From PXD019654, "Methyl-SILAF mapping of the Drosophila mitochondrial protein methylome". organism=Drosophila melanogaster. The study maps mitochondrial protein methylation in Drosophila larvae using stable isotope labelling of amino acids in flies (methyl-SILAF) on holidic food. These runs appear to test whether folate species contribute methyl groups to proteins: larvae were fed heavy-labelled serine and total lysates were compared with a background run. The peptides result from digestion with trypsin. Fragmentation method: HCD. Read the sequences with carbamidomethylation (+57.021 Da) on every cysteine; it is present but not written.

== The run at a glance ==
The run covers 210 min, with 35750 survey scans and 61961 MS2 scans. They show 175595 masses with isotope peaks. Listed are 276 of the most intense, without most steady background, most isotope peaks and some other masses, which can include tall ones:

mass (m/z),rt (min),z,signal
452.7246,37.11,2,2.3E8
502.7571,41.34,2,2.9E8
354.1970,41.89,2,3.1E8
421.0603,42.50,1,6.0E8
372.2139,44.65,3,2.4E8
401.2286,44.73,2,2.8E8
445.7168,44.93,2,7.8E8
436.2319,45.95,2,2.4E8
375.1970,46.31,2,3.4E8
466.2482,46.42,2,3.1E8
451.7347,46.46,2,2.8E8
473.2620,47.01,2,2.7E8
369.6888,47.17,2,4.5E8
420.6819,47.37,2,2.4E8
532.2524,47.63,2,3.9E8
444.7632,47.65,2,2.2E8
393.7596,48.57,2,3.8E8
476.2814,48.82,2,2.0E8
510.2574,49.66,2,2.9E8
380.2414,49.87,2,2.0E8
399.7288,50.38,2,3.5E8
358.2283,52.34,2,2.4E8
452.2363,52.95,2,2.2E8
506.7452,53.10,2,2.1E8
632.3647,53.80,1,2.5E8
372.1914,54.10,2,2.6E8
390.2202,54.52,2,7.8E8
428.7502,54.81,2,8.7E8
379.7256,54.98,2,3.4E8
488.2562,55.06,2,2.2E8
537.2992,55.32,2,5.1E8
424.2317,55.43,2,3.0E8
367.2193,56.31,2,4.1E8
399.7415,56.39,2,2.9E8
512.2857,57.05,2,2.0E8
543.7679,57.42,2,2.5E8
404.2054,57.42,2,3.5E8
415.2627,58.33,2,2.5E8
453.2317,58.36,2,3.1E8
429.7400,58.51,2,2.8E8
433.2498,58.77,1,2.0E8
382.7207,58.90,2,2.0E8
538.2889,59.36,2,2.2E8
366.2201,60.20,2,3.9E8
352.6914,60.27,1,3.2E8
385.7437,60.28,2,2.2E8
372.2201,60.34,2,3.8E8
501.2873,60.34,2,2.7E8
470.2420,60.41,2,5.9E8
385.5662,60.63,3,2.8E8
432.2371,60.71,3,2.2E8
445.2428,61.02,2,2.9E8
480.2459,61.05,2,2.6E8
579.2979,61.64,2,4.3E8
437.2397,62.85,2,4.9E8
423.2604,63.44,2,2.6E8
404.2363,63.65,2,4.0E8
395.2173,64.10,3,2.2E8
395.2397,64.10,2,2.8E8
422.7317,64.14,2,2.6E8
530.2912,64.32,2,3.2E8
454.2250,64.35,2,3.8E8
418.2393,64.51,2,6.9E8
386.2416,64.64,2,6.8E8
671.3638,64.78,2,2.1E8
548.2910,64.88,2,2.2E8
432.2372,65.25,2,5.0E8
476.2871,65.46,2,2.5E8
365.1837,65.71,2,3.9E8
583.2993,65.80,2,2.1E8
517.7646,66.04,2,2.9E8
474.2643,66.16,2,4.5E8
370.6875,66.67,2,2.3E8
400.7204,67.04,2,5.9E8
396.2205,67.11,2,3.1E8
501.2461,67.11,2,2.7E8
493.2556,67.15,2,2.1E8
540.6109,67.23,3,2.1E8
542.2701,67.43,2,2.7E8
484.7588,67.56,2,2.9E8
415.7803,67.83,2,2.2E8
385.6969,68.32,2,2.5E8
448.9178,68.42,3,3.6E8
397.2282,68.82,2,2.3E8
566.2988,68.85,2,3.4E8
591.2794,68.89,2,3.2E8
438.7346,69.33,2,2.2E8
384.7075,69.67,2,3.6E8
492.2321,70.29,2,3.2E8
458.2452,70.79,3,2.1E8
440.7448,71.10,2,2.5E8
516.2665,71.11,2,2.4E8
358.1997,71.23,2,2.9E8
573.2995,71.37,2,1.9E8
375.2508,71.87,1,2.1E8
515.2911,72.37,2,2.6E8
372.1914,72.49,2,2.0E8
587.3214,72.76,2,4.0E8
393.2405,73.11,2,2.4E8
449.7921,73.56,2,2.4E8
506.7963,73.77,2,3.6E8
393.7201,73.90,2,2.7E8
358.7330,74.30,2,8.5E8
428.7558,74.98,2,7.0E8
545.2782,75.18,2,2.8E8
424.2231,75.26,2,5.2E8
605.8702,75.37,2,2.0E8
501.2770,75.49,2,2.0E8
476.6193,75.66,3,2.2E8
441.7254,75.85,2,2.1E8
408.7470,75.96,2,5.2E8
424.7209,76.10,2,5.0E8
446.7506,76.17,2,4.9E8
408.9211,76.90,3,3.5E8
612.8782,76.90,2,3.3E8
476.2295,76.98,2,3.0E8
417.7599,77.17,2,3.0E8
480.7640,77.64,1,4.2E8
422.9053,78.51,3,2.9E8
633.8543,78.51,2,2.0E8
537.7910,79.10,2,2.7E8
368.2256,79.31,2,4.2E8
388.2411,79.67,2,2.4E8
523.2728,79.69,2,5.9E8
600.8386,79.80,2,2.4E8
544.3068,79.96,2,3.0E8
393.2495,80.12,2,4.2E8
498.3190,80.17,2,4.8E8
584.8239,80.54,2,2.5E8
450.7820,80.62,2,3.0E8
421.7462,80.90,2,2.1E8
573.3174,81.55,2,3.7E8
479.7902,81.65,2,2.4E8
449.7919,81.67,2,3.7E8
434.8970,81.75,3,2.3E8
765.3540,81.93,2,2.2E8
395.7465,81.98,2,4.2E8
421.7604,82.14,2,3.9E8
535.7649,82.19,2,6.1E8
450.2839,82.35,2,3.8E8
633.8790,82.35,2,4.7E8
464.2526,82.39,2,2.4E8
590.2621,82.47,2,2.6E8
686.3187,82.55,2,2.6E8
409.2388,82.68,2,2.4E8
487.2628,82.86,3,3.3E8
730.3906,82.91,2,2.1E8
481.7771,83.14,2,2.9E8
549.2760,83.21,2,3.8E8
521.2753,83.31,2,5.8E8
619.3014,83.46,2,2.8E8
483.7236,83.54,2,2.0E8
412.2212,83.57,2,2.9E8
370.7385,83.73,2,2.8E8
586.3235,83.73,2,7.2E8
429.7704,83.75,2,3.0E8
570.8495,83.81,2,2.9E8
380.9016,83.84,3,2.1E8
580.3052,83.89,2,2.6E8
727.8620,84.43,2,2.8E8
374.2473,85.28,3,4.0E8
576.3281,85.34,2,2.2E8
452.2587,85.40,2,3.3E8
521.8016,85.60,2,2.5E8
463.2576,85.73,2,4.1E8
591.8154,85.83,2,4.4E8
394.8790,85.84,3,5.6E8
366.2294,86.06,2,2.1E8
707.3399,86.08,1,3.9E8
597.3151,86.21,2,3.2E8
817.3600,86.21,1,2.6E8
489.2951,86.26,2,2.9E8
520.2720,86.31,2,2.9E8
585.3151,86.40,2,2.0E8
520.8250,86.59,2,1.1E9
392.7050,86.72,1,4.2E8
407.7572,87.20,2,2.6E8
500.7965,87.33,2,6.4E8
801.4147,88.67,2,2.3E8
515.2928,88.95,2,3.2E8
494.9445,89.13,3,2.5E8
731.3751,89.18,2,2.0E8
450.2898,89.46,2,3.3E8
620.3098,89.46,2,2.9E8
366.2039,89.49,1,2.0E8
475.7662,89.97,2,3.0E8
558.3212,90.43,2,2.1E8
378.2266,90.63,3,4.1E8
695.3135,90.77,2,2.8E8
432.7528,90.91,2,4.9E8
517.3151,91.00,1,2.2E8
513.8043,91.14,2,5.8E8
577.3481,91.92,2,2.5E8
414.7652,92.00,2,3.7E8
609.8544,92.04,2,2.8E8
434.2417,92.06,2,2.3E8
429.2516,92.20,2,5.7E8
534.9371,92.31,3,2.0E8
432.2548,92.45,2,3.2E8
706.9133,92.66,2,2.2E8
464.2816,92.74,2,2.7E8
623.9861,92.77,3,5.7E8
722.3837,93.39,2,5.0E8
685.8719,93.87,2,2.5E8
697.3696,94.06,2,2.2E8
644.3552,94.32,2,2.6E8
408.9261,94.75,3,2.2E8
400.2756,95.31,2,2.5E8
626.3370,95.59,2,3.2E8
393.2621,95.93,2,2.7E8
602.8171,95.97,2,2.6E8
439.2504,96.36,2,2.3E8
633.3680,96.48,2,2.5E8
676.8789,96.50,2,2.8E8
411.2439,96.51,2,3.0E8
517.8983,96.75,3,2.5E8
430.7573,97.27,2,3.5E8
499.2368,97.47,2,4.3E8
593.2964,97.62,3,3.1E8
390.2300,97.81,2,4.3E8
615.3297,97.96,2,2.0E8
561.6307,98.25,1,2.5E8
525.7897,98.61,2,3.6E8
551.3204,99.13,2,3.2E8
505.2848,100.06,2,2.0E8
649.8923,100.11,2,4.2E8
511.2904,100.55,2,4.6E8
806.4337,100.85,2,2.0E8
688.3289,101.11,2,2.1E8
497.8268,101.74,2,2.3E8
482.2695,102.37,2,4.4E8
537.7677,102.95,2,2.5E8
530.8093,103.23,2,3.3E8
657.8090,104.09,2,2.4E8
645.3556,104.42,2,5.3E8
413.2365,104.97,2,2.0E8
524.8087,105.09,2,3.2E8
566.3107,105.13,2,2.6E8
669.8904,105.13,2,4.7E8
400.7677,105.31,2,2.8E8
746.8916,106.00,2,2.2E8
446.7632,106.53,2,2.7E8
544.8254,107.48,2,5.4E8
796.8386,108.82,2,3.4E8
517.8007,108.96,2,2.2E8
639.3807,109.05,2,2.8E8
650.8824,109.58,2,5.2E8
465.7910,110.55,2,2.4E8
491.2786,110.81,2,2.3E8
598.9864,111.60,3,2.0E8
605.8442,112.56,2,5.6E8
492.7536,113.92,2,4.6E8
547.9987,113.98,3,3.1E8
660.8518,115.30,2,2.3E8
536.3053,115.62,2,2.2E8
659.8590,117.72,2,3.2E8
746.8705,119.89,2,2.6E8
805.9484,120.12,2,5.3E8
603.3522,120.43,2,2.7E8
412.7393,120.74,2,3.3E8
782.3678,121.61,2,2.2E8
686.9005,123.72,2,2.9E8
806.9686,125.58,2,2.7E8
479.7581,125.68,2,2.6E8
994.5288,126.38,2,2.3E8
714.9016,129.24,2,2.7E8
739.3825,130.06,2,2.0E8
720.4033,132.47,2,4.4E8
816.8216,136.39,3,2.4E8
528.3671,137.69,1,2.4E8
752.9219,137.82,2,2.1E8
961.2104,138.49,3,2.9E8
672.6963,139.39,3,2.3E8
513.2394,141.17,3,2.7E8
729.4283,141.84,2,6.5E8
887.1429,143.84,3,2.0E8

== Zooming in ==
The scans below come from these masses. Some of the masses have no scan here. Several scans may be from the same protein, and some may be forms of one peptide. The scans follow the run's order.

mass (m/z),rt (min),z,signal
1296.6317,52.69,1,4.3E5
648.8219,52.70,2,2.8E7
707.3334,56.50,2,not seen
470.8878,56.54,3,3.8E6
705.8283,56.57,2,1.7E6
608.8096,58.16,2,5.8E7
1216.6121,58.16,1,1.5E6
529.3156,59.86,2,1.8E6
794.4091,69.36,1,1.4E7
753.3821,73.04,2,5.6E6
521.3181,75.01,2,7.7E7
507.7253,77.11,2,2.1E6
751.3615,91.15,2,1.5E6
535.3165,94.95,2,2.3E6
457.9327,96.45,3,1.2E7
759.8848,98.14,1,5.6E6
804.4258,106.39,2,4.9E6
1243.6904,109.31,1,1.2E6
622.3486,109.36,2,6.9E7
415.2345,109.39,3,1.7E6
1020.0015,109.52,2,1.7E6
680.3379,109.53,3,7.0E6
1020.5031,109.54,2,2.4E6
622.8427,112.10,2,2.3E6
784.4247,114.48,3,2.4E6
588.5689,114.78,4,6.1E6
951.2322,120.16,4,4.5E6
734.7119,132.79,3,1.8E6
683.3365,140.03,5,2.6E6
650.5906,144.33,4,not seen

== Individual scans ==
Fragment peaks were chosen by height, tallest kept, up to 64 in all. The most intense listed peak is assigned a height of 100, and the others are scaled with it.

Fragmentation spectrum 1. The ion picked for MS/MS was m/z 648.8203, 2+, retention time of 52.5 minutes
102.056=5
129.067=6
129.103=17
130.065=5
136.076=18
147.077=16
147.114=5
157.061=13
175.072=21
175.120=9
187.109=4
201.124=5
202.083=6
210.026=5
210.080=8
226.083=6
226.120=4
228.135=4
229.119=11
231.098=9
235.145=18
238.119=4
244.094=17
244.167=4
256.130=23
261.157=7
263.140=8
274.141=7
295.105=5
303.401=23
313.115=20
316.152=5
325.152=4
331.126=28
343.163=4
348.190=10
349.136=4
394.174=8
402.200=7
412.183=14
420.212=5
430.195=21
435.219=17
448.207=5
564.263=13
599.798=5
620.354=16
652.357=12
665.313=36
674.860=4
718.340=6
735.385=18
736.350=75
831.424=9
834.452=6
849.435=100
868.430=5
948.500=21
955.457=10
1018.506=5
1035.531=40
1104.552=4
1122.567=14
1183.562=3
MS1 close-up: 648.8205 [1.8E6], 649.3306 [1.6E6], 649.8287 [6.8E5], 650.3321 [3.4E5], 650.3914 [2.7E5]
Assignments: {"102.06": "imm(E)", "129.10": "y1-H2O+", "147.08": "a2+", "147.11": "y1+", "157.06": "b2-H2O+", "175.07": "b2+", "187.11": "int(SV)", "202.08": "int(SN)", "231.10": "int(TE)", "244.09": "b3-H2O+", "256.13": "int(SSV-H2O)", "261.16": "y2+", "274.14": "int(SSV)", "331.13": "b4-H2O+", "348.19": "y3+", "349.14": "b4+", "420.21": "a5+", "430.20": "b5-H2O+", "435.22": "y4+", "448.21": "b5+", "564.26": "y5+", "665.31": "y6+", "718.34": "y7-H2O+", "736.35": "y7+", "831.42": "y8-H2O+", "849.44": "y8+", "948.50": "y9+", "1018.51": "y10-NH3+", "1035.53": "y10+", "1104.55": "y11-H2O+", "1122.57": "y11+"}
Likeliest peptide: SSSSVLATESSNK
Confidence in the match: 99%
From: 3-hydroxyisobutyryl-CoA hydrolase, mitochondrial (Hibch, Q86BP1)

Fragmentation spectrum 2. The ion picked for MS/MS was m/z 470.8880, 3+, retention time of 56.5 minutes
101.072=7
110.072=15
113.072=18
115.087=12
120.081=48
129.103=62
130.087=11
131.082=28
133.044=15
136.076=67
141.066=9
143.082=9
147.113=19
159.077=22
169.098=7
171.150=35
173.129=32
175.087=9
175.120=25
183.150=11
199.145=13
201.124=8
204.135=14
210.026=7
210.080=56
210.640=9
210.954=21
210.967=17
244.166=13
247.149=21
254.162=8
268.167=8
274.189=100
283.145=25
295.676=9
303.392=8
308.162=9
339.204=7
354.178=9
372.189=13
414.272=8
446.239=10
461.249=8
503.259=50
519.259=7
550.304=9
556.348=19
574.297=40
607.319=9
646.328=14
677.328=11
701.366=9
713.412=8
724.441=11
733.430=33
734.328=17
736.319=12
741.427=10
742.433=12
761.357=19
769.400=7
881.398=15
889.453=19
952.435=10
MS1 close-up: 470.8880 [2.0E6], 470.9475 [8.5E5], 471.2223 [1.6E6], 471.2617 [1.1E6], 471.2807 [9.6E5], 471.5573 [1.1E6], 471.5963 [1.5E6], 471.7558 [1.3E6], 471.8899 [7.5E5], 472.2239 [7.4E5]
Assignments: {"120.08": "imm(F)", "131.08": "a2+", "133.04": "imm(C(cam))", "141.07": "b2-H2O+", "159.08": "b2+", "175.12": "y1+", "274.19": "y2+", "372.19": "y3-NH3+", "446.24": "y4+", "503.26": "y5+", "574.30": "y6+", "677.33": "b7+", "734.33": "y7+", "881.40": "y8+", "952.44": "y9+"}
Likeliest peptide: GTGDKAFCAGGDVR
Confidence in the match: 99%
From: 3-hydroxyisobutyryl-CoA hydrolase, mitochondrial (Hibch, Q86BP1)

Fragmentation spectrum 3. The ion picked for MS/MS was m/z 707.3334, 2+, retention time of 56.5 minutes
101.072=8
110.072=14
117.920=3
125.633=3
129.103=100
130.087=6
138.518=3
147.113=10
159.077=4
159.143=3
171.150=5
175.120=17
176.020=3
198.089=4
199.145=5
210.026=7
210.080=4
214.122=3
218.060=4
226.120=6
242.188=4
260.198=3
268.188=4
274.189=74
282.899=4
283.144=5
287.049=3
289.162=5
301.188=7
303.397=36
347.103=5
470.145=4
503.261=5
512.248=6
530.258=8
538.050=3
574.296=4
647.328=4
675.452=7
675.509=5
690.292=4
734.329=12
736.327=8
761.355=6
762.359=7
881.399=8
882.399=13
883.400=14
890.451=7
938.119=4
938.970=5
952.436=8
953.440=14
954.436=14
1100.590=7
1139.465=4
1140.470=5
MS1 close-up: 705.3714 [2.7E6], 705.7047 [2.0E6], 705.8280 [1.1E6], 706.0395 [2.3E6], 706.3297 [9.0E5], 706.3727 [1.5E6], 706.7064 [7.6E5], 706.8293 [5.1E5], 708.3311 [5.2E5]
Assignments: {"159.08": "b2+", "175.12": "y1+", "198.09": "b3-H2O+", "274.19": "y2+", "503.26": "y5+", "512.25": "b6-H2O+", "530.26": "b6+", "574.30": "y6+", "734.33": "y7+", "881.40": "y8+", "882.40": "y8+ isotope", "883.40": "y8+ 2nd isotope", "952.44": "y9+", "953.44": "y9+ isotope", "954.44": "y9+ 2nd isotope"}
Likeliest peptide: GTGDKAFCAGGDVR picked at isotope +3
Confidence in the match: 99%
From: 3-hydroxyisobutyryl-CoA hydrolase, mitochondrial (Hibch, Q86BP1)

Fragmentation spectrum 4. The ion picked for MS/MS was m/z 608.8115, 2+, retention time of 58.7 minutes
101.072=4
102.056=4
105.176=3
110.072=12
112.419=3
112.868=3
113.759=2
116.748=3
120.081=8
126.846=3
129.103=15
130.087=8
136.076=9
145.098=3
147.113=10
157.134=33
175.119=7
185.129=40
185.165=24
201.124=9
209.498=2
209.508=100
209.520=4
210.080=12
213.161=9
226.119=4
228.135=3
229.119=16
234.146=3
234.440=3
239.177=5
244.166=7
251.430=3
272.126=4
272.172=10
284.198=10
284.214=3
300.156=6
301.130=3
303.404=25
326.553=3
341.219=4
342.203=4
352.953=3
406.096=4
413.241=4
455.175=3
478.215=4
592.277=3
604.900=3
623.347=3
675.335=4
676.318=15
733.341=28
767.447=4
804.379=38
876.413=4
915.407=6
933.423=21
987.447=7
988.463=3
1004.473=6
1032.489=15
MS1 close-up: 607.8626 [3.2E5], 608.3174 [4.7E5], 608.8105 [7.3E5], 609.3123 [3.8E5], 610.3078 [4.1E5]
Assignments: {"102.06": "imm(E)", "129.10": "y1-H2O+", "130.09": "y1-NH3+", "147.11": "y1+", "157.13": "a2+", "185.13": "b2+", "226.12": "int(AGP)", "234.15": "y2+", "284.20": "b3+", "300.16": "int(VEA)", "342.20": "int(LVE)", "413.24": "b4+", "478.22": "y4+", "676.32": "y6+", "733.34": "y7+", "804.38": "y8+", "915.41": "y9-H2O+", "933.42": "y9+", "1032.49": "y10+"}
Likeliest peptide: ALVEAGPTDESK
Confidence in the match: 99%
From: 3-hydroxyisobutyryl-CoA hydrolase, mitochondrial (Hibch, Q86BP1)

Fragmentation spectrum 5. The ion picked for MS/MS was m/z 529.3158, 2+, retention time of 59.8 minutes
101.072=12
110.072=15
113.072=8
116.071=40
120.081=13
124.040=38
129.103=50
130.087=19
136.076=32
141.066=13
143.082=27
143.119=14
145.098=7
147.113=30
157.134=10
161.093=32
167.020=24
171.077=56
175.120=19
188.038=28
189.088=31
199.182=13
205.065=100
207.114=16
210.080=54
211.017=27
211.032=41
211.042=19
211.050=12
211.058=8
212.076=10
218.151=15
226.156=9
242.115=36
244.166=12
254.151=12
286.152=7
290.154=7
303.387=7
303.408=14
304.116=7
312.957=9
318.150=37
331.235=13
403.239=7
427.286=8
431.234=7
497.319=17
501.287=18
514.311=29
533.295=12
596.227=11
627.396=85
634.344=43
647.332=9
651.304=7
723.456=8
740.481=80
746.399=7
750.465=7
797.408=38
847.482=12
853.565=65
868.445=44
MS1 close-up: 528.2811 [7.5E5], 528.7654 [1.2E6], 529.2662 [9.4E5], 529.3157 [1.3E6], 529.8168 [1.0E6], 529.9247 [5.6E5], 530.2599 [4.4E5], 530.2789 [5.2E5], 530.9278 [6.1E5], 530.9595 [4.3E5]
Assignments: {"129.10": "y1-H2O+", "130.09": "y1-NH3+", "141.07": "b2-CH4SO+", "147.11": "y1+", "205.07": "b2+", "226.16": "y2-H2O+", "244.17": "y2+", "254.15": "b3-CH4SO+", "290.15": "a3+", "318.15": "b3+", "403.24": "a4+", "427.29": "y7++", "431.23": "b4+", "497.32": "prec-CH4SO++", "514.31": "y4+", "627.40": "y5+", "723.46": "y6-NH3+", "740.48": "y6+", "750.47": "b7-CH4SO+", "853.57": "y7+"}
Likeliest peptide: GM[Oxidation]IILNRPK
Confidence in the match: 99%
From: 3-hydroxyisobutyryl-CoA hydrolase, mitochondrial (Hibch, Q86BP1)

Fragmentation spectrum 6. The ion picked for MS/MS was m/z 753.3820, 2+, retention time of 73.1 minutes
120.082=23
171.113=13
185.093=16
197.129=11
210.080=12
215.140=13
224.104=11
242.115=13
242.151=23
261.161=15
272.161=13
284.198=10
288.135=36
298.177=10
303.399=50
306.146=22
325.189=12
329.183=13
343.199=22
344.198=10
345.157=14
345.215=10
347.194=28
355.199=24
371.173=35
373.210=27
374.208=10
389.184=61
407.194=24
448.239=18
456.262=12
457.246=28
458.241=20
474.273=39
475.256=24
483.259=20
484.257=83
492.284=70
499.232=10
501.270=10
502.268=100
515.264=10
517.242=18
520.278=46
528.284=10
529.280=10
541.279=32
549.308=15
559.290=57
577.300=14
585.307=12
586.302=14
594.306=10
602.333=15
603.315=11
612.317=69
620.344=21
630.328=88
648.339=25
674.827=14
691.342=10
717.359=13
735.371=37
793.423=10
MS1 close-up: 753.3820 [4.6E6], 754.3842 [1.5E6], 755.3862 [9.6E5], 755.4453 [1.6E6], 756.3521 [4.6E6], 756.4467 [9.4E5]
Assignments: no ion series assigned
Likeliest peptide: unassigned

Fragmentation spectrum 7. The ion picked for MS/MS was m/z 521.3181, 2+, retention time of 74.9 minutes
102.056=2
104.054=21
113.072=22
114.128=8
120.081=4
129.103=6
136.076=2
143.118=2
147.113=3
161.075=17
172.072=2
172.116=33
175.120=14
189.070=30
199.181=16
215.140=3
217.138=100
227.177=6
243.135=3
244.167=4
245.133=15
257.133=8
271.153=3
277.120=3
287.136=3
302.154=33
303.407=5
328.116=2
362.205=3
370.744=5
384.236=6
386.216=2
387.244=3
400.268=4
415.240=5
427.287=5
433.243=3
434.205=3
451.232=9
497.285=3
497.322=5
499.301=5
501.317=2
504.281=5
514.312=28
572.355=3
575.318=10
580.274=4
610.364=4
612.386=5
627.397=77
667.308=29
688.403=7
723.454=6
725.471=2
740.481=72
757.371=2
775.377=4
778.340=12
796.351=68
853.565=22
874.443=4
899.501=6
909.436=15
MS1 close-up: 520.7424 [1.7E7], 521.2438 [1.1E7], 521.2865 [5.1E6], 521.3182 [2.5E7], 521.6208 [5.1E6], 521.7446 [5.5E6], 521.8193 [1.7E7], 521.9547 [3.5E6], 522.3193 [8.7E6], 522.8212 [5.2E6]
Compared with scan 5, this peptide measures about 16.00 Da lighter. Recurring here: that scan's y1+, y2+, y4+, y5+, y6+, y7+ and y7++. Shifted by that mass: that scan's b2+ to 189.07, b3+ to 302.15, b4+ to 415.24.
Assignments: {"104.05": "imm(M)", "129.10": "y1-H2O+", "147.11": "y1+", "161.08": "a2+", "189.07": "b2+", "199.18": "int(II-CO)", "227.18": "int(II)", "244.17": "y2+", "271.15": "int(NR)", "302.15": "b3+", "370.74": "y6++", "384.24": "int(LNR)", "387.24": "a4+", "400.27": "y3+", "415.24": "b4+", "427.29": "y7++", "497.29": "y4-NH3+", "497.32": "int(ILNR)", "514.31": "y4+", "610.36": "y5-NH3+", "627.40": "y5+", "723.45": "y6-NH3+", "740.48": "y6+", "853.57": "y7+"}
Likeliest peptide: GMIILNRPK
Confidence in the match: 99%
From: 3-hydroxyisobutyryl-CoA hydrolase, mitochondrial (Hibch, Q86BP1)
Probable second peptide in the scan: MIESEFER (2+, m/z 520.74): y1+ 175.12, b2+ 245.13, y3+ 451.23, y4+ 580.27, y5+ 667.31, y6+ 796.35, y7+ 909.44

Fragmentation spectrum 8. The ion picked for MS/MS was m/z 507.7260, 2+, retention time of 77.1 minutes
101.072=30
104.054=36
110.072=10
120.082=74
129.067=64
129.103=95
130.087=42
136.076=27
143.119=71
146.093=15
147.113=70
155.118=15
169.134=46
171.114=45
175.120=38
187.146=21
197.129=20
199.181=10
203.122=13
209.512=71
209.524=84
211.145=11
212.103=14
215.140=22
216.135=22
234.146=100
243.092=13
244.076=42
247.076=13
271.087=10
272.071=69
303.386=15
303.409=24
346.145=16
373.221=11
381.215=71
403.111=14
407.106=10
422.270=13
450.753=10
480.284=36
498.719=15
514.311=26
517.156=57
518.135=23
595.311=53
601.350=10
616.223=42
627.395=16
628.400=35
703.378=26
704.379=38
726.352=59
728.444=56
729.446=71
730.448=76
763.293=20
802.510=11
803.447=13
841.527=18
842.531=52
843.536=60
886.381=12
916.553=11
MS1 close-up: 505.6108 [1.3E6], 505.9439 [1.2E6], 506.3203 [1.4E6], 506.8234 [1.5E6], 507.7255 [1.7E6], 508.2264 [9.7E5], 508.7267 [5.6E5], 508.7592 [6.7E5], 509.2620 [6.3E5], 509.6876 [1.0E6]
Assignments: {"101.07": "a1+", "104.05": "imm(M)", "120.08": "imm(F)", "129.10": "y1-H2O+", "130.09": "y1-NH3+", "147.11": "y1+", "216.14": "y2-H2O+", "234.15": "y2+", "271.09": "b2-H2O+", "272.07": "b2-NH3+", "346.15": "int(MDV)", "381.22": "y3+", "403.11": "b3-NH3+", "407.11": "int(CMD)", "480.28": "y4+", "498.72": "prec-H2O++", "517.16": "b4-H2O+", "518.14": "b4-NH3+", "595.31": "y5+", "616.22": "b5-H2O+", "726.35": "y6+", "763.29": "b6-H2O+", "886.38": "y7+"}
Likeliest peptide: QCMDVFSK
Confidence in the match: 99%
From: Serine protease K12H4.7 (Dmel\CG9953, Q9VS02)

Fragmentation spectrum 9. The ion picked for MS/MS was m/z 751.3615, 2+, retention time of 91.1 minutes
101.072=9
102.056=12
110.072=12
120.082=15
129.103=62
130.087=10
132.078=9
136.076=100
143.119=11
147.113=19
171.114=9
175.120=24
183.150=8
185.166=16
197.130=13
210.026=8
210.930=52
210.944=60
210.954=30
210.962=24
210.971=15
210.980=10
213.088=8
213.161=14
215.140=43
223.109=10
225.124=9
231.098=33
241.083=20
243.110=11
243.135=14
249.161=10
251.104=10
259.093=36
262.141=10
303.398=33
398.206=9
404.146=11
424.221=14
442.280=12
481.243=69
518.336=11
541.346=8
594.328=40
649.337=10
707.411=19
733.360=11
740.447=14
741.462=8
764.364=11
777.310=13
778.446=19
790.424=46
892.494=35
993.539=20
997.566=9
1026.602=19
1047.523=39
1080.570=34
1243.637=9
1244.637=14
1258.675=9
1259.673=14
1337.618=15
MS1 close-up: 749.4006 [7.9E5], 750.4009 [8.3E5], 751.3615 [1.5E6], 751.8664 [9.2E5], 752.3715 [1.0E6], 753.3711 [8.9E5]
Assignments: {"102.06": "a1+", "129.10": "y1-H2O+", "130.09": "y1-NH3+", "136.08": "imm(Y)", "147.11": "y1+", "231.10": "a2+", "241.08": "b2-H2O+", "259.09": "b2+", "404.15": "b3-H2O+", "424.22": "y3+", "481.24": "y4+", "594.33": "y5+", "707.41": "y6+", "777.31": "b7-H2O+", "778.45": "y7+", "892.49": "y8+", "993.54": "y9+", "1080.57": "y10+", "1243.64": "y11+"}
Likeliest peptide: EEYSTNALIGNYK
Confidence in the match: 90%
From: 3-hydroxyisobutyryl-CoA hydrolase, mitochondrial (Hibch, Q86BP1)

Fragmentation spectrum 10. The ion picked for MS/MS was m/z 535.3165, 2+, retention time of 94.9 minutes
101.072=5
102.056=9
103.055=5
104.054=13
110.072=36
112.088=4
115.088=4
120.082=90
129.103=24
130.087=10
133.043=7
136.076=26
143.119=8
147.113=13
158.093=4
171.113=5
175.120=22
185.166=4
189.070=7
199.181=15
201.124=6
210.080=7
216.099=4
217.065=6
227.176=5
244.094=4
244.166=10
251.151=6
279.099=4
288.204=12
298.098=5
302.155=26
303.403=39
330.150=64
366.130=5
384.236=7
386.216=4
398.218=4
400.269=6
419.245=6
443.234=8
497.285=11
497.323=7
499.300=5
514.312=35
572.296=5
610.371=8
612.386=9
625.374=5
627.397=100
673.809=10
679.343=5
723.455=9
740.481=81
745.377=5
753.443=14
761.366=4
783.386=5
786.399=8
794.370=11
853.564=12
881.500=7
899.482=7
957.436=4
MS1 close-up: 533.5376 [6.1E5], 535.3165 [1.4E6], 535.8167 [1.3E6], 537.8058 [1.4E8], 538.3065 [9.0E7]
Compared with scan 7, the neutral mass is about 28.00 Da heavier. Shared peaks include scan 7's y1+, y2+, y3+, y4+, y5+, y6+ and y7+. Shifted by that mass: scan 7's b2+ to 217.07, b3+ to 330.15, b4+ to 443.23.
Assignments: {"104.05": "imm(M)", "112.09": "imm(R-NH3)", "129.10": "y1-H2O+", "130.09": "y1-NH3+", "147.11": "y1+", "189.07": "a2+", "199.18": "int(II-CO)", "217.07": "b2+", "227.18": "int(II)", "244.17": "y2+", "302.16": "a3+", "330.15": "b3+", "384.24": "int(LNR)", "400.27": "y3+", "443.23": "b4+", "497.29": "y4-NH3+", "497.32": "int(ILNR)", "514.31": "y4+", "610.37": "y5-NH3+", "627.40": "y5+", "723.46": "y6-NH3+", "740.48": "y6+", "853.56": "y7+"}
Likeliest peptide: [Formyl]-GMIILNRPK
Confidence in the match: 85%
Next best: none of these - 15%
From: 3-hydroxyisobutyryl-CoA hydrolase, mitochondrial (Hibch, Q86BP1)

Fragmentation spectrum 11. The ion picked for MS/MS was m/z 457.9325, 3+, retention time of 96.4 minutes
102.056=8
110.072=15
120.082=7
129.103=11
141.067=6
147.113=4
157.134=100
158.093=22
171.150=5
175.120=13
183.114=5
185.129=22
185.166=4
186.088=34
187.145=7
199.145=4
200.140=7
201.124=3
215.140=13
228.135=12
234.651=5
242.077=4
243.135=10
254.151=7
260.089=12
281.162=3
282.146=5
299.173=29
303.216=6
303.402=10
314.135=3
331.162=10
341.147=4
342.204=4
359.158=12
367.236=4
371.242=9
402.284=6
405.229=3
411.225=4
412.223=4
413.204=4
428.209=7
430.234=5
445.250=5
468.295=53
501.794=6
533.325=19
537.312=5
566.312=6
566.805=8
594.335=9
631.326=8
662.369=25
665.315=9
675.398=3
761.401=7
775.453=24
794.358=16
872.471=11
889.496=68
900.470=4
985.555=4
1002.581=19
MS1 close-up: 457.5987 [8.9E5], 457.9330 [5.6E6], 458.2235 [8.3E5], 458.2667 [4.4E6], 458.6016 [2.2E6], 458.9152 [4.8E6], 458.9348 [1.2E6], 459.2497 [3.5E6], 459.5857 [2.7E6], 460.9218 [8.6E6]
Assignments: {"102.06": "imm(E)", "129.10": "y1-H2O+", "147.11": "y1+", "157.13": "a2+", "158.09": "int(NA-CO)", "185.13": "b2+", "186.09": "int(NA)", "200.14": "int(LN-CO)", "215.14": "int(LE-CO)", "228.14": "int(LN)", "243.14": "int(LE)", "281.16": "b3-H2O+", "282.15": "b3-NH3+", "299.17": "b3+", "303.22": "y2+", "402.28": "y3+", "445.25": "y7++", "501.79": "y8++", "533.33": "y4+", "537.31": "y9++", "594.34": "y10++", "662.37": "y5+", "775.45": "y6+", "872.47": "y7-NH3+", "889.50": "y7+", "985.56": "y8-NH3+", "1002.58": "y8+"}
Likeliest peptide: ALNAINLEMVRK
Confidence in the match: 99%
From: 3-hydroxyisobutyryl-CoA hydrolase, mitochondrial (Hibch, Q86BP1)

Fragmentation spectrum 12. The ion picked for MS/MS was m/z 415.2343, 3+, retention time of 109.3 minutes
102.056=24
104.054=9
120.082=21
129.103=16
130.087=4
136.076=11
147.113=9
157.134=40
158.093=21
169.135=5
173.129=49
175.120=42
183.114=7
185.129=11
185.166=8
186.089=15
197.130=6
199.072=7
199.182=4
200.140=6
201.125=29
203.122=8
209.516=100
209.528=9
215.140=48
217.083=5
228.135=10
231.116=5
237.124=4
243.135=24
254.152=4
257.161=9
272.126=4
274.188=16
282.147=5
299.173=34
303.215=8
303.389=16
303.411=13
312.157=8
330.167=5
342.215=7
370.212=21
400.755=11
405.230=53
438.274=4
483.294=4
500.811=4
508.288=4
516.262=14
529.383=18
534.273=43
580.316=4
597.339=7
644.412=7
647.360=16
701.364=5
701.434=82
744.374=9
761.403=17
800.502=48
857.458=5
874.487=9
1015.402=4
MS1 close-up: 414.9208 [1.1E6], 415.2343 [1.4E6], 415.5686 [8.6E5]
Compared with scan 11, the neutral mass is about 128.09 Da lighter. The peaks in common include that scan's b2+ and b3+. Shifted by that mass: that scan's y2+ to 175.12 (y1+ here), y3+ to 274.19 (y2+ here), y4+ to 405.23 (y3+ here), y5+ to 534.27 (y4+ here), y6+ to 647.36 (y5+ here).
Assignments: {"102.06": "imm(E)", "104.05": "imm(M)", "157.13": "a2+", "158.09": "y1-NH3+", "175.12": "y1+", "185.13": "b2+", "257.16": "y2-NH3+", "274.19": "y2+", "282.15": "b3-NH3+", "299.17": "b3+", "342.22": "a4+", "370.21": "b4+", "405.23": "y3+", "483.29": "b5+", "516.26": "y4-H2O+", "534.27": "y4+", "580.32": "b6-NH3+", "597.34": "b6+", "647.36": "y5+", "744.37": "y6-NH3+", "761.40": "y6+", "857.46": "y7-NH3+", "874.49": "y7+"}
Likeliest peptide: ALNAINLEMVR
Confidence in the match: 99%
From: 3-hydroxyisobutyryl-CoA hydrolase, mitochondrial (Hibch, Q86BP1)
Probable second peptide in the scan: LESLVGDLIKR (3+, m/z 414.92): b2+ 243.14, y2+ 303.22, b3+ 330.17, y4+ 529.38, y5+ 644.41, y6+ 701.43, y7+ 800.50

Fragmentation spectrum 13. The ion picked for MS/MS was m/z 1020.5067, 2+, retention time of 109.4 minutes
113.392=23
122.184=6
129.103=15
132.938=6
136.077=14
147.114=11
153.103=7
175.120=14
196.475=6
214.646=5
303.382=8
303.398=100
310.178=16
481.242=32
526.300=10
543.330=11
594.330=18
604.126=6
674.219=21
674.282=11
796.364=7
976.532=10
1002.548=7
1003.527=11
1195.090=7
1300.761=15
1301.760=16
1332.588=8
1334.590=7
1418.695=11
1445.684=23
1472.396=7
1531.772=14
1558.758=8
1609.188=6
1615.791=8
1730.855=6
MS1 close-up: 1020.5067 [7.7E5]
Assignments: {"129.10": "y1-H2O+", "136.08": "imm(Y)", "147.11": "y1+", "310.18": "y2+", "481.24": "y4+", "594.33": "y5+", "796.36": "b6+", "1332.59": "b11+", "1445.68": "b12+", "1558.76": "b13+", "1615.79": "b14+"}
Likeliest peptide: SFFREEYSTNALIGNYK picked at isotope +1
Confidence in the match: 90%
From: 3-hydroxyisobutyryl-CoA hydrolase, mitochondrial (Hibch, Q86BP1)

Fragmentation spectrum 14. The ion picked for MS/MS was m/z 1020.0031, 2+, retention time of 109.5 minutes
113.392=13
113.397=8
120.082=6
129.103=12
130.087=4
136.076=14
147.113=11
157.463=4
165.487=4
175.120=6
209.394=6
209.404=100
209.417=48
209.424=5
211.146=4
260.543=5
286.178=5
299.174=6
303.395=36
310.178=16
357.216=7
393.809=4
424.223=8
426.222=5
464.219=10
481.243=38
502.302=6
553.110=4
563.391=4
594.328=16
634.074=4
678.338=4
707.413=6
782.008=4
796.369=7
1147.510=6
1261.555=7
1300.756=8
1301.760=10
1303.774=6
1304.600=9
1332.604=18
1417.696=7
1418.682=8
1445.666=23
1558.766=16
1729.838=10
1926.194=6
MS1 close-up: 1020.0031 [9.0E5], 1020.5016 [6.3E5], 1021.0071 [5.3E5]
Relative to scan 9, this peptide measures about 537.28 Da heavier. Shared peaks include that scan's y1+, y3+, y4+, y5+ and y6+. Moved by the same mass: that scan's b2+ to 796.37 (b6+ here).
Assignments: {"120.08": "imm(F)", "129.10": "y1-H2O+", "130.09": "y1-NH3+", "136.08": "imm(Y)", "147.11": "y1+", "299.17": "int(NAL)", "310.18": "y2+", "424.22": "y3+", "464.22": "y4-NH3+", "481.24": "y4+", "594.33": "y5+", "678.34": "y12-NH3++", "707.41": "y6+", "796.37": "b6+", "1147.51": "b9+", "1261.56": "b10+", "1304.60": "a11+", "1332.60": "b11+", "1445.67": "b12+", "1558.77": "b13+", "1729.84": "b15+"}
Likeliest peptide: SFFREEYSTNALIGNYK
Confidence in the match: 99%
From: 3-hydroxyisobutyryl-CoA hydrolase, mitochondrial (Hibch, Q86BP1)

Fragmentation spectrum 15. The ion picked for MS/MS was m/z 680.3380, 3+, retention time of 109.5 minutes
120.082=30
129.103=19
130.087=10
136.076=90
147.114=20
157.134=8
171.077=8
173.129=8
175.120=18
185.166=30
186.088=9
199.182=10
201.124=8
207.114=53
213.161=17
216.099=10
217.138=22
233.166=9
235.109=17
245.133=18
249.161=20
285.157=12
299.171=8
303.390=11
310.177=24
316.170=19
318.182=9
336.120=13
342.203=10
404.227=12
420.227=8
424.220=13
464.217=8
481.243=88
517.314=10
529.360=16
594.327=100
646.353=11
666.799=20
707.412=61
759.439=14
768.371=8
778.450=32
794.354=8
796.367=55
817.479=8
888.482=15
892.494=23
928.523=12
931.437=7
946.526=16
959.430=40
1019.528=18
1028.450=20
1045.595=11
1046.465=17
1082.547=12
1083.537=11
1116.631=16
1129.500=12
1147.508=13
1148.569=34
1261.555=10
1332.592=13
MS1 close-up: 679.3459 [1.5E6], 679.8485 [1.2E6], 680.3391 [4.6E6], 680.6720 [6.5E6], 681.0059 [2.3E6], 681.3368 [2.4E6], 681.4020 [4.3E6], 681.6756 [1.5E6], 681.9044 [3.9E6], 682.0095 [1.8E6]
Same neutral mass as scan 14, in a different charge state and at about the same time. The peaks in common include scan 14's b10+, b11+, y1+, y2+, y3+, y4+, y5+ and y6+.
Assignments: {"120.08": "imm(F)", "129.10": "y1-H2O+", "130.09": "y1-NH3+", "136.08": "imm(Y)", "147.11": "y1+", "186.09": "int(NA)", "207.11": "a2+", "216.10": "int(TN)", "235.11": "b2+", "285.16": "int(IGN)", "299.17": "int(NAL)", "310.18": "y2+", "424.22": "y3+", "464.22": "y4-NH3+", "481.24": "y4+", "594.33": "y5+", "666.80": "b11++", "707.41": "y6+", "768.37": "a6+", "778.45": "y7+", "796.37": "b6+", "892.49": "y8+", "931.44": "a7+", "959.43": "b7+", "1028.45": "b8-H2O+", "1046.47": "b8+", "1129.50": "b9-H2O+", "1147.51": "b9+", "1261.56": "b10+", "1332.59": "b11+"}
Likeliest peptide: SFFREEYSTNALIGNYK
Confidence in the match: 99%
From: 3-hydroxyisobutyryl-CoA hydrolase, mitochondrial (Hibch, Q86BP1)

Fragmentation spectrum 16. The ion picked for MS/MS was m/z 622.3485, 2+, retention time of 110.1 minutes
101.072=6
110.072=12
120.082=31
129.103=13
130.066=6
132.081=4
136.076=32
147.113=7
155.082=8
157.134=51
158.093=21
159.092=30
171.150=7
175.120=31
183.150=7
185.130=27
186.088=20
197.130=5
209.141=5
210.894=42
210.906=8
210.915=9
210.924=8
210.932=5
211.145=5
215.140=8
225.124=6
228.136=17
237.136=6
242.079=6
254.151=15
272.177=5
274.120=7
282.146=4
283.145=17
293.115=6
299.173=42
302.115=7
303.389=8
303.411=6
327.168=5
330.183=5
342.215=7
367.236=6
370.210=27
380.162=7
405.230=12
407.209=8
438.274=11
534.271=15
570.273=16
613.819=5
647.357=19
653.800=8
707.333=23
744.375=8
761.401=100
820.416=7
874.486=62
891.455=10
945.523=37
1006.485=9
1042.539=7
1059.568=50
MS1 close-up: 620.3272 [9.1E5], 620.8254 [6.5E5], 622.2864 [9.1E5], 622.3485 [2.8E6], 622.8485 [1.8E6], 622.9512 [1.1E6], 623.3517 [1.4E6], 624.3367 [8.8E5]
Same neutral mass as scan 12, in a different charge state. Shared peaks include scan 12's b3+, b4+, y1+, y3+, y4+, y5+, y6+ and y7+.
Assignments: {"157.13": "a2+", "158.09": "y1-NH3+", "175.12": "y1+", "185.13": "b2+", "186.09": "int(NA)", "228.14": "int(LN)", "282.15": "b3-NH3+", "299.17": "b3+", "342.22": "a4+", "370.21": "b4+", "405.23": "y3+", "534.27": "y4+", "647.36": "y5+", "744.38": "y6-NH3+", "761.40": "y6+", "874.49": "y7+", "945.52": "y8+", "1042.54": "y9-NH3+", "1059.57": "y9+"}
Likeliest peptide: ALNAINLEMVR
Confidence in the match: 99%
From: 3-hydroxyisobutyryl-CoA hydrolase, mitochondrial (Hibch, Q86BP1)

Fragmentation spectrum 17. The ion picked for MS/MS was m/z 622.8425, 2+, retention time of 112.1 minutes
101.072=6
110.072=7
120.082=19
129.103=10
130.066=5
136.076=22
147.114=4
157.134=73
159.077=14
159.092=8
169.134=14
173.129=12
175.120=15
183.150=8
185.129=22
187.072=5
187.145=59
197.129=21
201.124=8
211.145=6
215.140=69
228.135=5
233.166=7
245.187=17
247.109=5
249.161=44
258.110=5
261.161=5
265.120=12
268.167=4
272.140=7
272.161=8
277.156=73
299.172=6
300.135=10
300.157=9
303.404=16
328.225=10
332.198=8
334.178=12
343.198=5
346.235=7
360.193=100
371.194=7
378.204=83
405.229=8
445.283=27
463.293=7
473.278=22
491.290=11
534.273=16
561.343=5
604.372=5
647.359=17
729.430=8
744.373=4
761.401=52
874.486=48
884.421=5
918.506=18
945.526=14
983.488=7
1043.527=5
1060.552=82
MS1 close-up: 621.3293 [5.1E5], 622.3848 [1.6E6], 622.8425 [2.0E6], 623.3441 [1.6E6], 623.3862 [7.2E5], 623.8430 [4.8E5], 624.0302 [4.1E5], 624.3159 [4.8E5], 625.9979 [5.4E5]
Relative to scan 16, the neutral mass is about 0.99 Da heavier. Recurring here: scan 16's b2+, y1+, y3+, y4+, y5+, y6+, y7+ and y8+. Moved by the same mass: scan 16's b3+ to 300.16, b4+ to 371.19, y9+ to 1060.55.
Assignments: {"157.13": "a2+", "175.12": "y1+", "185.13": "b2+", "272.16": "a3+", "299.17": "int(AIN)", "300.16": "b3+", "343.20": "a4+", "371.19": "b4+", "405.23": "y3+", "534.27": "y4+", "647.36": "y5+", "744.37": "y6-NH3+", "761.40": "y6+", "874.49": "y7+", "945.53": "y8+", "1043.53": "y9-NH3+", "1060.55": "y9+"}
Likeliest peptide: ALN[Deamidated]AINLEMVR
Confidence in the match: 99%
From: 3-hydroxyisobutyryl-CoA hydrolase, mitochondrial (Hibch, Q86BP1)

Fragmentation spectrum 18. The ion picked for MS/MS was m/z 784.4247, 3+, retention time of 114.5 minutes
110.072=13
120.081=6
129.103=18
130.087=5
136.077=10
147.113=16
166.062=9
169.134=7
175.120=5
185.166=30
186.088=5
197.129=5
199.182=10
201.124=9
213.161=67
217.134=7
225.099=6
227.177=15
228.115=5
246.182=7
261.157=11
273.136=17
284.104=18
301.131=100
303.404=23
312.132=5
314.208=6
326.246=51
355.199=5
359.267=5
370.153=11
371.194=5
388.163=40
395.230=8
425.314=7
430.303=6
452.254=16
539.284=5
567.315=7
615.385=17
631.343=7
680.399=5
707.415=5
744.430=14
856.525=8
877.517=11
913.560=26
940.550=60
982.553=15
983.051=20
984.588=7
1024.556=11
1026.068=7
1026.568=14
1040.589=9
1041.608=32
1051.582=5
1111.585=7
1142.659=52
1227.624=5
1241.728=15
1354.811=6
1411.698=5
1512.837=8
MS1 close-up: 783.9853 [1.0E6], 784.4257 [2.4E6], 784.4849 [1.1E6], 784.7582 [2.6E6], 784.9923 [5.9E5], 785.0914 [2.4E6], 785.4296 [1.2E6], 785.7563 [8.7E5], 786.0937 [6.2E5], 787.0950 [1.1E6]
Assignments: {"110.07": "imm(H)", "120.08": "imm(F)", "129.10": "y1-H2O+", "130.09": "y1-NH3+", "136.08": "imm(Y)", "147.11": "y1+", "261.16": "y2+", "273.14": "a2+", "301.13": "b2+", "355.20": "int(PEK)", "370.15": "b3-H2O+", "371.19": "int(LEQ)", "388.16": "b3+", "452.25": "int(PPEK)", "567.32": "int(PVLEQ)", "631.34": "y5+", "680.40": "int(PVLEQI)", "744.43": "y6+", "940.55": "y8+", "982.55": "y17++", "983.05": "y17++ isotope", "1026.07": "y18++", "1026.57": "y18++ isotope", "1051.58": "y9-NH3+", "1411.70": "b12+", "1512.84": "y13+"}
Likeliest peptide: YHSPPEKPFSLQPVLEQINK
Confidence in the match: 90%
From: 3-hydroxyisobutyryl-CoA hydrolase, mitochondrial (Hibch, Q86BP1)
Probable second peptide in the scan: VILVTGAGAGIGQALVK (2+, m/z 783.99): b2+ 213.16, y2+ 246.18, b3+ 326.25, y3+ 359.27, b4+ 425.31, y4+ 430.30, y6+ 615.39, y9+ 856.53, y11+ 984.59, y12+ 1041.61, y13+ 1142.66, y14+ 1241.73, y15+ 1354.81

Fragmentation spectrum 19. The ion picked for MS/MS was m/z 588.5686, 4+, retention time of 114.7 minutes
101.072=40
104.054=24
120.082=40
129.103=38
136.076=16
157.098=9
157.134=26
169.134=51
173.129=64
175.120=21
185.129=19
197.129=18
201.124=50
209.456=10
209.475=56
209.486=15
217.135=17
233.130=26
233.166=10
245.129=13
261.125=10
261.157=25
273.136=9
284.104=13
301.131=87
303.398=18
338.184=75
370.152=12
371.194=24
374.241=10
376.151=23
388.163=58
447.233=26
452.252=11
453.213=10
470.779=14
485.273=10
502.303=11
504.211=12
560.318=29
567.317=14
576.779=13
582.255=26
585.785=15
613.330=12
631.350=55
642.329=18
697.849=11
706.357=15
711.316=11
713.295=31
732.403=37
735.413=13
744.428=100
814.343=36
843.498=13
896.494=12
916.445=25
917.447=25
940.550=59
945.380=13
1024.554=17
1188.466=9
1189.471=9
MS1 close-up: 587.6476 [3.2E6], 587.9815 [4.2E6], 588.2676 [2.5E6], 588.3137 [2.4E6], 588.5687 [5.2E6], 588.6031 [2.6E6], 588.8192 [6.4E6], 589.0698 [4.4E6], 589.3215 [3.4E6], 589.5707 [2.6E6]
Same neutral mass as scan 18, at another charge and at about the same time. Recurring here: that scan's b2+, b3+, y2+, y5+, y6+ and y8+.
Assignments: {"101.07": "imm(Q)", "120.08": "imm(F)", "129.10": "y1-H2O+", "136.08": "imm(Y)", "261.16": "y2+", "273.14": "a2+", "301.13": "b2+", "370.15": "b3-H2O+", "371.19": "int(LEQ)", "374.24": "y3+", "388.16": "b3+", "452.25": "int(PPEK)", "470.78": "y8++", "485.27": "y4-NH3+", "502.30": "y4+", "567.32": "int(PVLEQ)", "576.78": "b10-H2O++", "585.79": "b10++", "613.33": "y5-H2O+", "631.35": "y5+", "642.33": "b11++", "697.85": "b12-NH3++", "706.36": "b12++", "711.32": "b6+", "744.43": "y6+", "843.50": "y7+", "940.55": "y8+"}
Likeliest peptide: YHSPPEKPFSLQPVLEQINK
Confidence in the match: 99%
From: 3-hydroxyisobutyryl-CoA hydrolase, mitochondrial (Hibch, Q86BP1)
Probable second peptide in the scan: SLLPYDQMTMEDYR (3+, m/z 587.94): y1+ 175.12, b2+ 201.12, y2+ 338.18, y3+ 453.21, y4+ 582.26, y5+ 713.30, y6+ 814.34, y7+ 945.38, y9+ 1188.47

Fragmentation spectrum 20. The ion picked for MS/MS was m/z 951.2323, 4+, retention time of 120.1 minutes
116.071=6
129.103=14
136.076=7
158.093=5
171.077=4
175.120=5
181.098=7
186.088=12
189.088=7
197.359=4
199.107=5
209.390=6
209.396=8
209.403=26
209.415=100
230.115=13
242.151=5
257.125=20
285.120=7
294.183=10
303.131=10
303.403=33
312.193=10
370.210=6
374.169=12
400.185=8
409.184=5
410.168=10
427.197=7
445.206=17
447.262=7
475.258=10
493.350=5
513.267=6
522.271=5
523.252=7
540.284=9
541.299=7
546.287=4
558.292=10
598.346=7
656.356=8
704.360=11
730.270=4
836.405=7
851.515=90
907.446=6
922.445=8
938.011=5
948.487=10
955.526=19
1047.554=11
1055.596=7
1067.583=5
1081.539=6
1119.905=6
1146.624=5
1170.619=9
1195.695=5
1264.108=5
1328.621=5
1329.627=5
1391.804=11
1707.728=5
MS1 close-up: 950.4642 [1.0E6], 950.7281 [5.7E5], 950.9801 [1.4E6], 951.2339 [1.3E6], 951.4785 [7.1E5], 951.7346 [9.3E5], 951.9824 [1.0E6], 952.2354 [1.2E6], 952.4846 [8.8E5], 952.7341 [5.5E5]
Assignments: {"136.08": "imm(Y)", "158.09": "y1-NH3+", "171.08": "b2-H2O+", "175.12": "y1+", "189.09": "b2+", "230.12": "int(GTA)", "242.15": "int(VAA)", "257.13": "int(NAA)", "285.12": "b3-H2O+", "294.18": "int(LPT-H2O)", "303.13": "b3+", "312.19": "int(LPT)", "370.21": "int(NAAL)", "374.17": "b4+", "427.20": "b5-H2O+", "445.21": "b5+", "475.26": "y9-NH3++", "540.28": "b6-H2O+", "541.30": "int(PVKTD)", "558.29": "b6+", "598.35": "y11++", "851.52": "y8+", "1067.58": "y10+", "1081.54": "y29+++", "1195.70": "y11+", "1391.80": "y13+"}
Likeliest peptide: STNAALPTIYIEGTAHCANMYEPVKTDPPQLVAAR picked at isotope +2
Confidence in the match: 55%
Next best: STNAALPTIYIEGTAHCAN[Deamidated]MYEPVKTDPPQLVAAR picked at isotope +1 - 35%
Deamidation and a 13C precursor both add about 1 Da.
From: Serine protease K12H4.7 (Dmel\CG9953, Q9VS02)

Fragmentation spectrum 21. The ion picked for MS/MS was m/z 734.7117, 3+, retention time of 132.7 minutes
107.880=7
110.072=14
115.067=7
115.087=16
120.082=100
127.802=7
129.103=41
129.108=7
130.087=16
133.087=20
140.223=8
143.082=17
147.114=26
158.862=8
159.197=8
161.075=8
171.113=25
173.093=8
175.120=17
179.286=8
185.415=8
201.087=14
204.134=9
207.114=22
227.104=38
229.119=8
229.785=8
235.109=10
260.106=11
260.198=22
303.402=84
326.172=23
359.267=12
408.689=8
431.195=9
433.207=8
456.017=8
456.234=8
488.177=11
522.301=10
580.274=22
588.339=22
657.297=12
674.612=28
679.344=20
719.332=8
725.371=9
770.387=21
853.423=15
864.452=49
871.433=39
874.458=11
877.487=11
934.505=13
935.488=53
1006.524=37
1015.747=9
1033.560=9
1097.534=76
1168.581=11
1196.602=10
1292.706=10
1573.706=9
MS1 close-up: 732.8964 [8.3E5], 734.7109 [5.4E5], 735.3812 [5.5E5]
Assignments: {"110.07": "imm(H)", "115.09": "int(AA-CO)", "120.08": "imm(F)", "129.10": "y1-H2O+", "130.09": "y1-NH3+", "143.08": "int(AA)", "147.11": "y1+", "171.11": "int(LG)", "173.09": "int(AE-CO)", "201.09": "int(AE)", "207.11": "a2+", "227.10": "int(PE)", "229.12": "int(DL)", "235.11": "b2+", "260.20": "y2+", "326.17": "int(PEV)", "359.27": "y3+", "588.34": "y5+", "657.30": "b6+", "770.39": "b7+", "853.42": "b8-H2O+", "864.45": "y7+", "871.43": "b8+", "935.49": "y8+", "1006.52": "y9+", "1097.53": "b10+", "1196.60": "b11+"}
Likeliest peptide: FSDLGHLTPEVAAEFNDVIK
Confidence in the match: 99%
From: Sarcoplasmic calcium-binding protein, isoform C (CBP, M9PHB8)

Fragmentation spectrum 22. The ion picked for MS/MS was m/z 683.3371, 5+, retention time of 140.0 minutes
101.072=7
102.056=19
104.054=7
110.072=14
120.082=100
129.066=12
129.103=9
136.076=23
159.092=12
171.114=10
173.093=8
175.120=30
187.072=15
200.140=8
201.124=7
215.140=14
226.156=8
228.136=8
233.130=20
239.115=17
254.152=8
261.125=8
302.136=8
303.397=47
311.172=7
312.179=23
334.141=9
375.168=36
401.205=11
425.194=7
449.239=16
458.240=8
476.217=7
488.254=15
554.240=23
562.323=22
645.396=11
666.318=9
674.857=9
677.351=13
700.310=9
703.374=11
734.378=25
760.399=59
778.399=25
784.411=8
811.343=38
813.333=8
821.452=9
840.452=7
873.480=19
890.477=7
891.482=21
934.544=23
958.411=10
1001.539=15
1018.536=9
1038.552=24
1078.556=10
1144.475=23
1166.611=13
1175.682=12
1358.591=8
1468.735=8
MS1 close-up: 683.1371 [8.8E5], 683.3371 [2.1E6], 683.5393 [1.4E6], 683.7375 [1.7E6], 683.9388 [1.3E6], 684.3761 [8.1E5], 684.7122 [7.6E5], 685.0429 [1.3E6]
Assignments: {"101.07": "imm(Q)", "102.06": "imm(E)", "110.07": "imm(H)", "120.08": "imm(F)", "136.08": "imm(Y)", "159.09": "imm(W)", "173.09": "int(TA)", "175.12": "y1+", "187.07": "int(GE)", "200.14": "int(NL-CO)", "201.12": "int(VT)", "215.14": "int(IT)", "228.14": "int(NL)", "233.13": "int(PY-CO)", "239.12": "b2+", "261.13": "int(PY)", "302.14": "int(TAE)", "312.18": "y2+", "334.14": "int(FGE)", "375.17": "int(PYN)", "401.21": "int(GEIT)", "425.19": "b3+", "449.24": "y3+", "476.22": "int(TPYN)", "488.25": "int(PYNL)", "554.24": "b4+", "562.32": "y4+", "677.35": "y5+", "734.38": "y12++", "778.40": "y6+", "811.34": "b6+", "840.45": "y14++", "873.48": "y7-H2O+", "891.48": "y7+", "958.41": "b7+", "1038.55": "y8+", "1144.48": "b9+", "1166.61": "y9+"}
Likeliest peptide: HTWEEQFGEITPYNLVTAEQFLTDLHHR picked at isotope +1
Confidence in the match: 65%
Next best: HTWEEQFGEITPYN[Deamidated]LVTAEQFLTDLHHR - 30%
Deamidation and a 13C precursor both add about 1 Da.
From: Sarcoplasmic calcium-binding protein, isoform C (CBP, M9PHB8)

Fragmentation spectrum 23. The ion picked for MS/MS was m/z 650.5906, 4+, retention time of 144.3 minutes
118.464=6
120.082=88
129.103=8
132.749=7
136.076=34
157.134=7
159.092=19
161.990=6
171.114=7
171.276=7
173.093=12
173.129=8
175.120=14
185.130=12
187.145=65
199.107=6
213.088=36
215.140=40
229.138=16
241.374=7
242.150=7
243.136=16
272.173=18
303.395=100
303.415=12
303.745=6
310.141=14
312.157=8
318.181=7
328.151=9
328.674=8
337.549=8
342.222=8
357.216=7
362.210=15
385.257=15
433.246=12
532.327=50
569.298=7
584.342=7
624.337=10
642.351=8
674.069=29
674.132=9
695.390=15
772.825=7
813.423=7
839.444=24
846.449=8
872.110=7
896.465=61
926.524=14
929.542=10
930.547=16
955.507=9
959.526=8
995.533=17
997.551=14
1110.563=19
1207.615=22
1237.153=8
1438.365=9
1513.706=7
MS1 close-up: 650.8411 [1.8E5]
Assignments: {"120.08": "imm(F)", "136.08": "imm(Y)", "157.13": "int(AI-CO)", "171.11": "int(IG)", "173.09": "int(TA)", "175.12": "y1+", "185.13": "int(AI)", "187.15": "a2+", "213.09": "int(PD)", "215.14": "b2+", "242.15": "int(AIG)", "272.17": "y2+", "310.14": "int(PET-H2O)", "312.16": "int(PDV)", "318.18": "int(GLF)", "328.15": "int(PET)", "362.21": "b3+", "385.26": "y3+", "433.25": "b4+", "532.33": "y4+", "569.30": "int(PETAIG)", "695.39": "y5+", "839.44": "y7+", "846.45": "y16-NH3++", "896.47": "y8+", "995.53": "y9+", "1110.56": "y10+", "1207.62": "y11+"}
Likeliest peptide: TLFAMPETAIGLFPDVGGSYFLPR
Confidence in the match: 99%
From: 3-hydroxyisobutyryl-CoA hydrolase, mitochondrial (Hibch, Q86BP1)

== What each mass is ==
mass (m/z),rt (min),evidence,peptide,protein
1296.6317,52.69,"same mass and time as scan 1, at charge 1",SSSSVLATESSNK,Hibch
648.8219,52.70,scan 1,SSSSVLATESSNK,Hibch
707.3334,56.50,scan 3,GTGDKAFCAGGDVR picked at isotope +3,Hibch
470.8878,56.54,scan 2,GTGDKAFCAGGDVR,Hibch
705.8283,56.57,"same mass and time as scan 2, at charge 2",GTGDKAFCAGGDVR,Hibch
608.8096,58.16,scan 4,ALVEAGPTDESK,Hibch
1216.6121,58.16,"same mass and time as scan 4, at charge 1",ALVEAGPTDESK,Hibch
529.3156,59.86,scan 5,GM[Oxidation]IILNRPK,Hibch
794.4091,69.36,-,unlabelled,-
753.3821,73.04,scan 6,unlabelled,-
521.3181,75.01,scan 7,GMIILNRPK,Hibch
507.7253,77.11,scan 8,QCMDVFSK,Serine protease K12H4.7 (Q9VS02)
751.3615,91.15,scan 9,EEYSTNALIGNYK,Hibch
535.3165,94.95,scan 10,[Formyl]-GMIILNRPK,Hibch
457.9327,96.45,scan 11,ALNAINLEMVRK,Hibch
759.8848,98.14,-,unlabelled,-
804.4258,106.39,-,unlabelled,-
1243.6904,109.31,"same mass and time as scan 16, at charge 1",ALNAINLEMVR,Hibch
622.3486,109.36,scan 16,ALNAINLEMVR,Hibch
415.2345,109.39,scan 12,ALNAINLEMVR,Hibch
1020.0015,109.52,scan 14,SFFREEYSTNALIGNYK,Hibch
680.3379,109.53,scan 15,SFFREEYSTNALIGNYK,Hibch
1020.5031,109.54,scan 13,SFFREEYSTNALIGNYK picked at isotope +1,Hibch
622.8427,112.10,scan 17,ALN[Deamidated]AINLEMVR,Hibch
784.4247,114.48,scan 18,YHSPPEKPFSLQPVLEQINK,Hibch
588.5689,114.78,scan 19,YHSPPEKPFSLQPVLEQINK,Hibch
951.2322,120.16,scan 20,STNAALPTIYIEGTAHCANMYEPVKTDPPQLVAAR picked at isotope +2 (uncertain),Serine protease K12H4.7 (Q9VS02)
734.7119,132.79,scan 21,FSDLGHLTPEVAAEFNDVIK,CBP
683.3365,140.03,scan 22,HTWEEQFGEITPYNLVTAEQFLTDLHHR picked at isotope +1 (uncertain),CBP
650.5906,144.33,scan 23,TLFAMPETAIGLFPDVGGSYFLPR,Hibch

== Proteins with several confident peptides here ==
- Scans 1, 2, 3, 4, 5, 7, 9, 10, 11, 12, 13, 14, 15, 16, 17, 18, 19 and 23: 10 peptides of 3-hydroxyisobutyryl-CoA hydrolase, mitochondrial (Hibch, Q86BP1). These scans cover residues 43-76, 95-137, 168-191 and 250-269 of its 386 residues.
- Scans 8 and 20: 2 peptides of Serine protease K12H4.7 (Dmel\CG9953, Q9VS02). These scans cover residues 402-409 and 455-489 of its 508 residues.
- Scans 21 and 22: 2 peptides of Sarcoplasmic calcium-binding protein, isoform C (CBP, M9PHB8). These scans cover residues 155-202 of its 551 residues.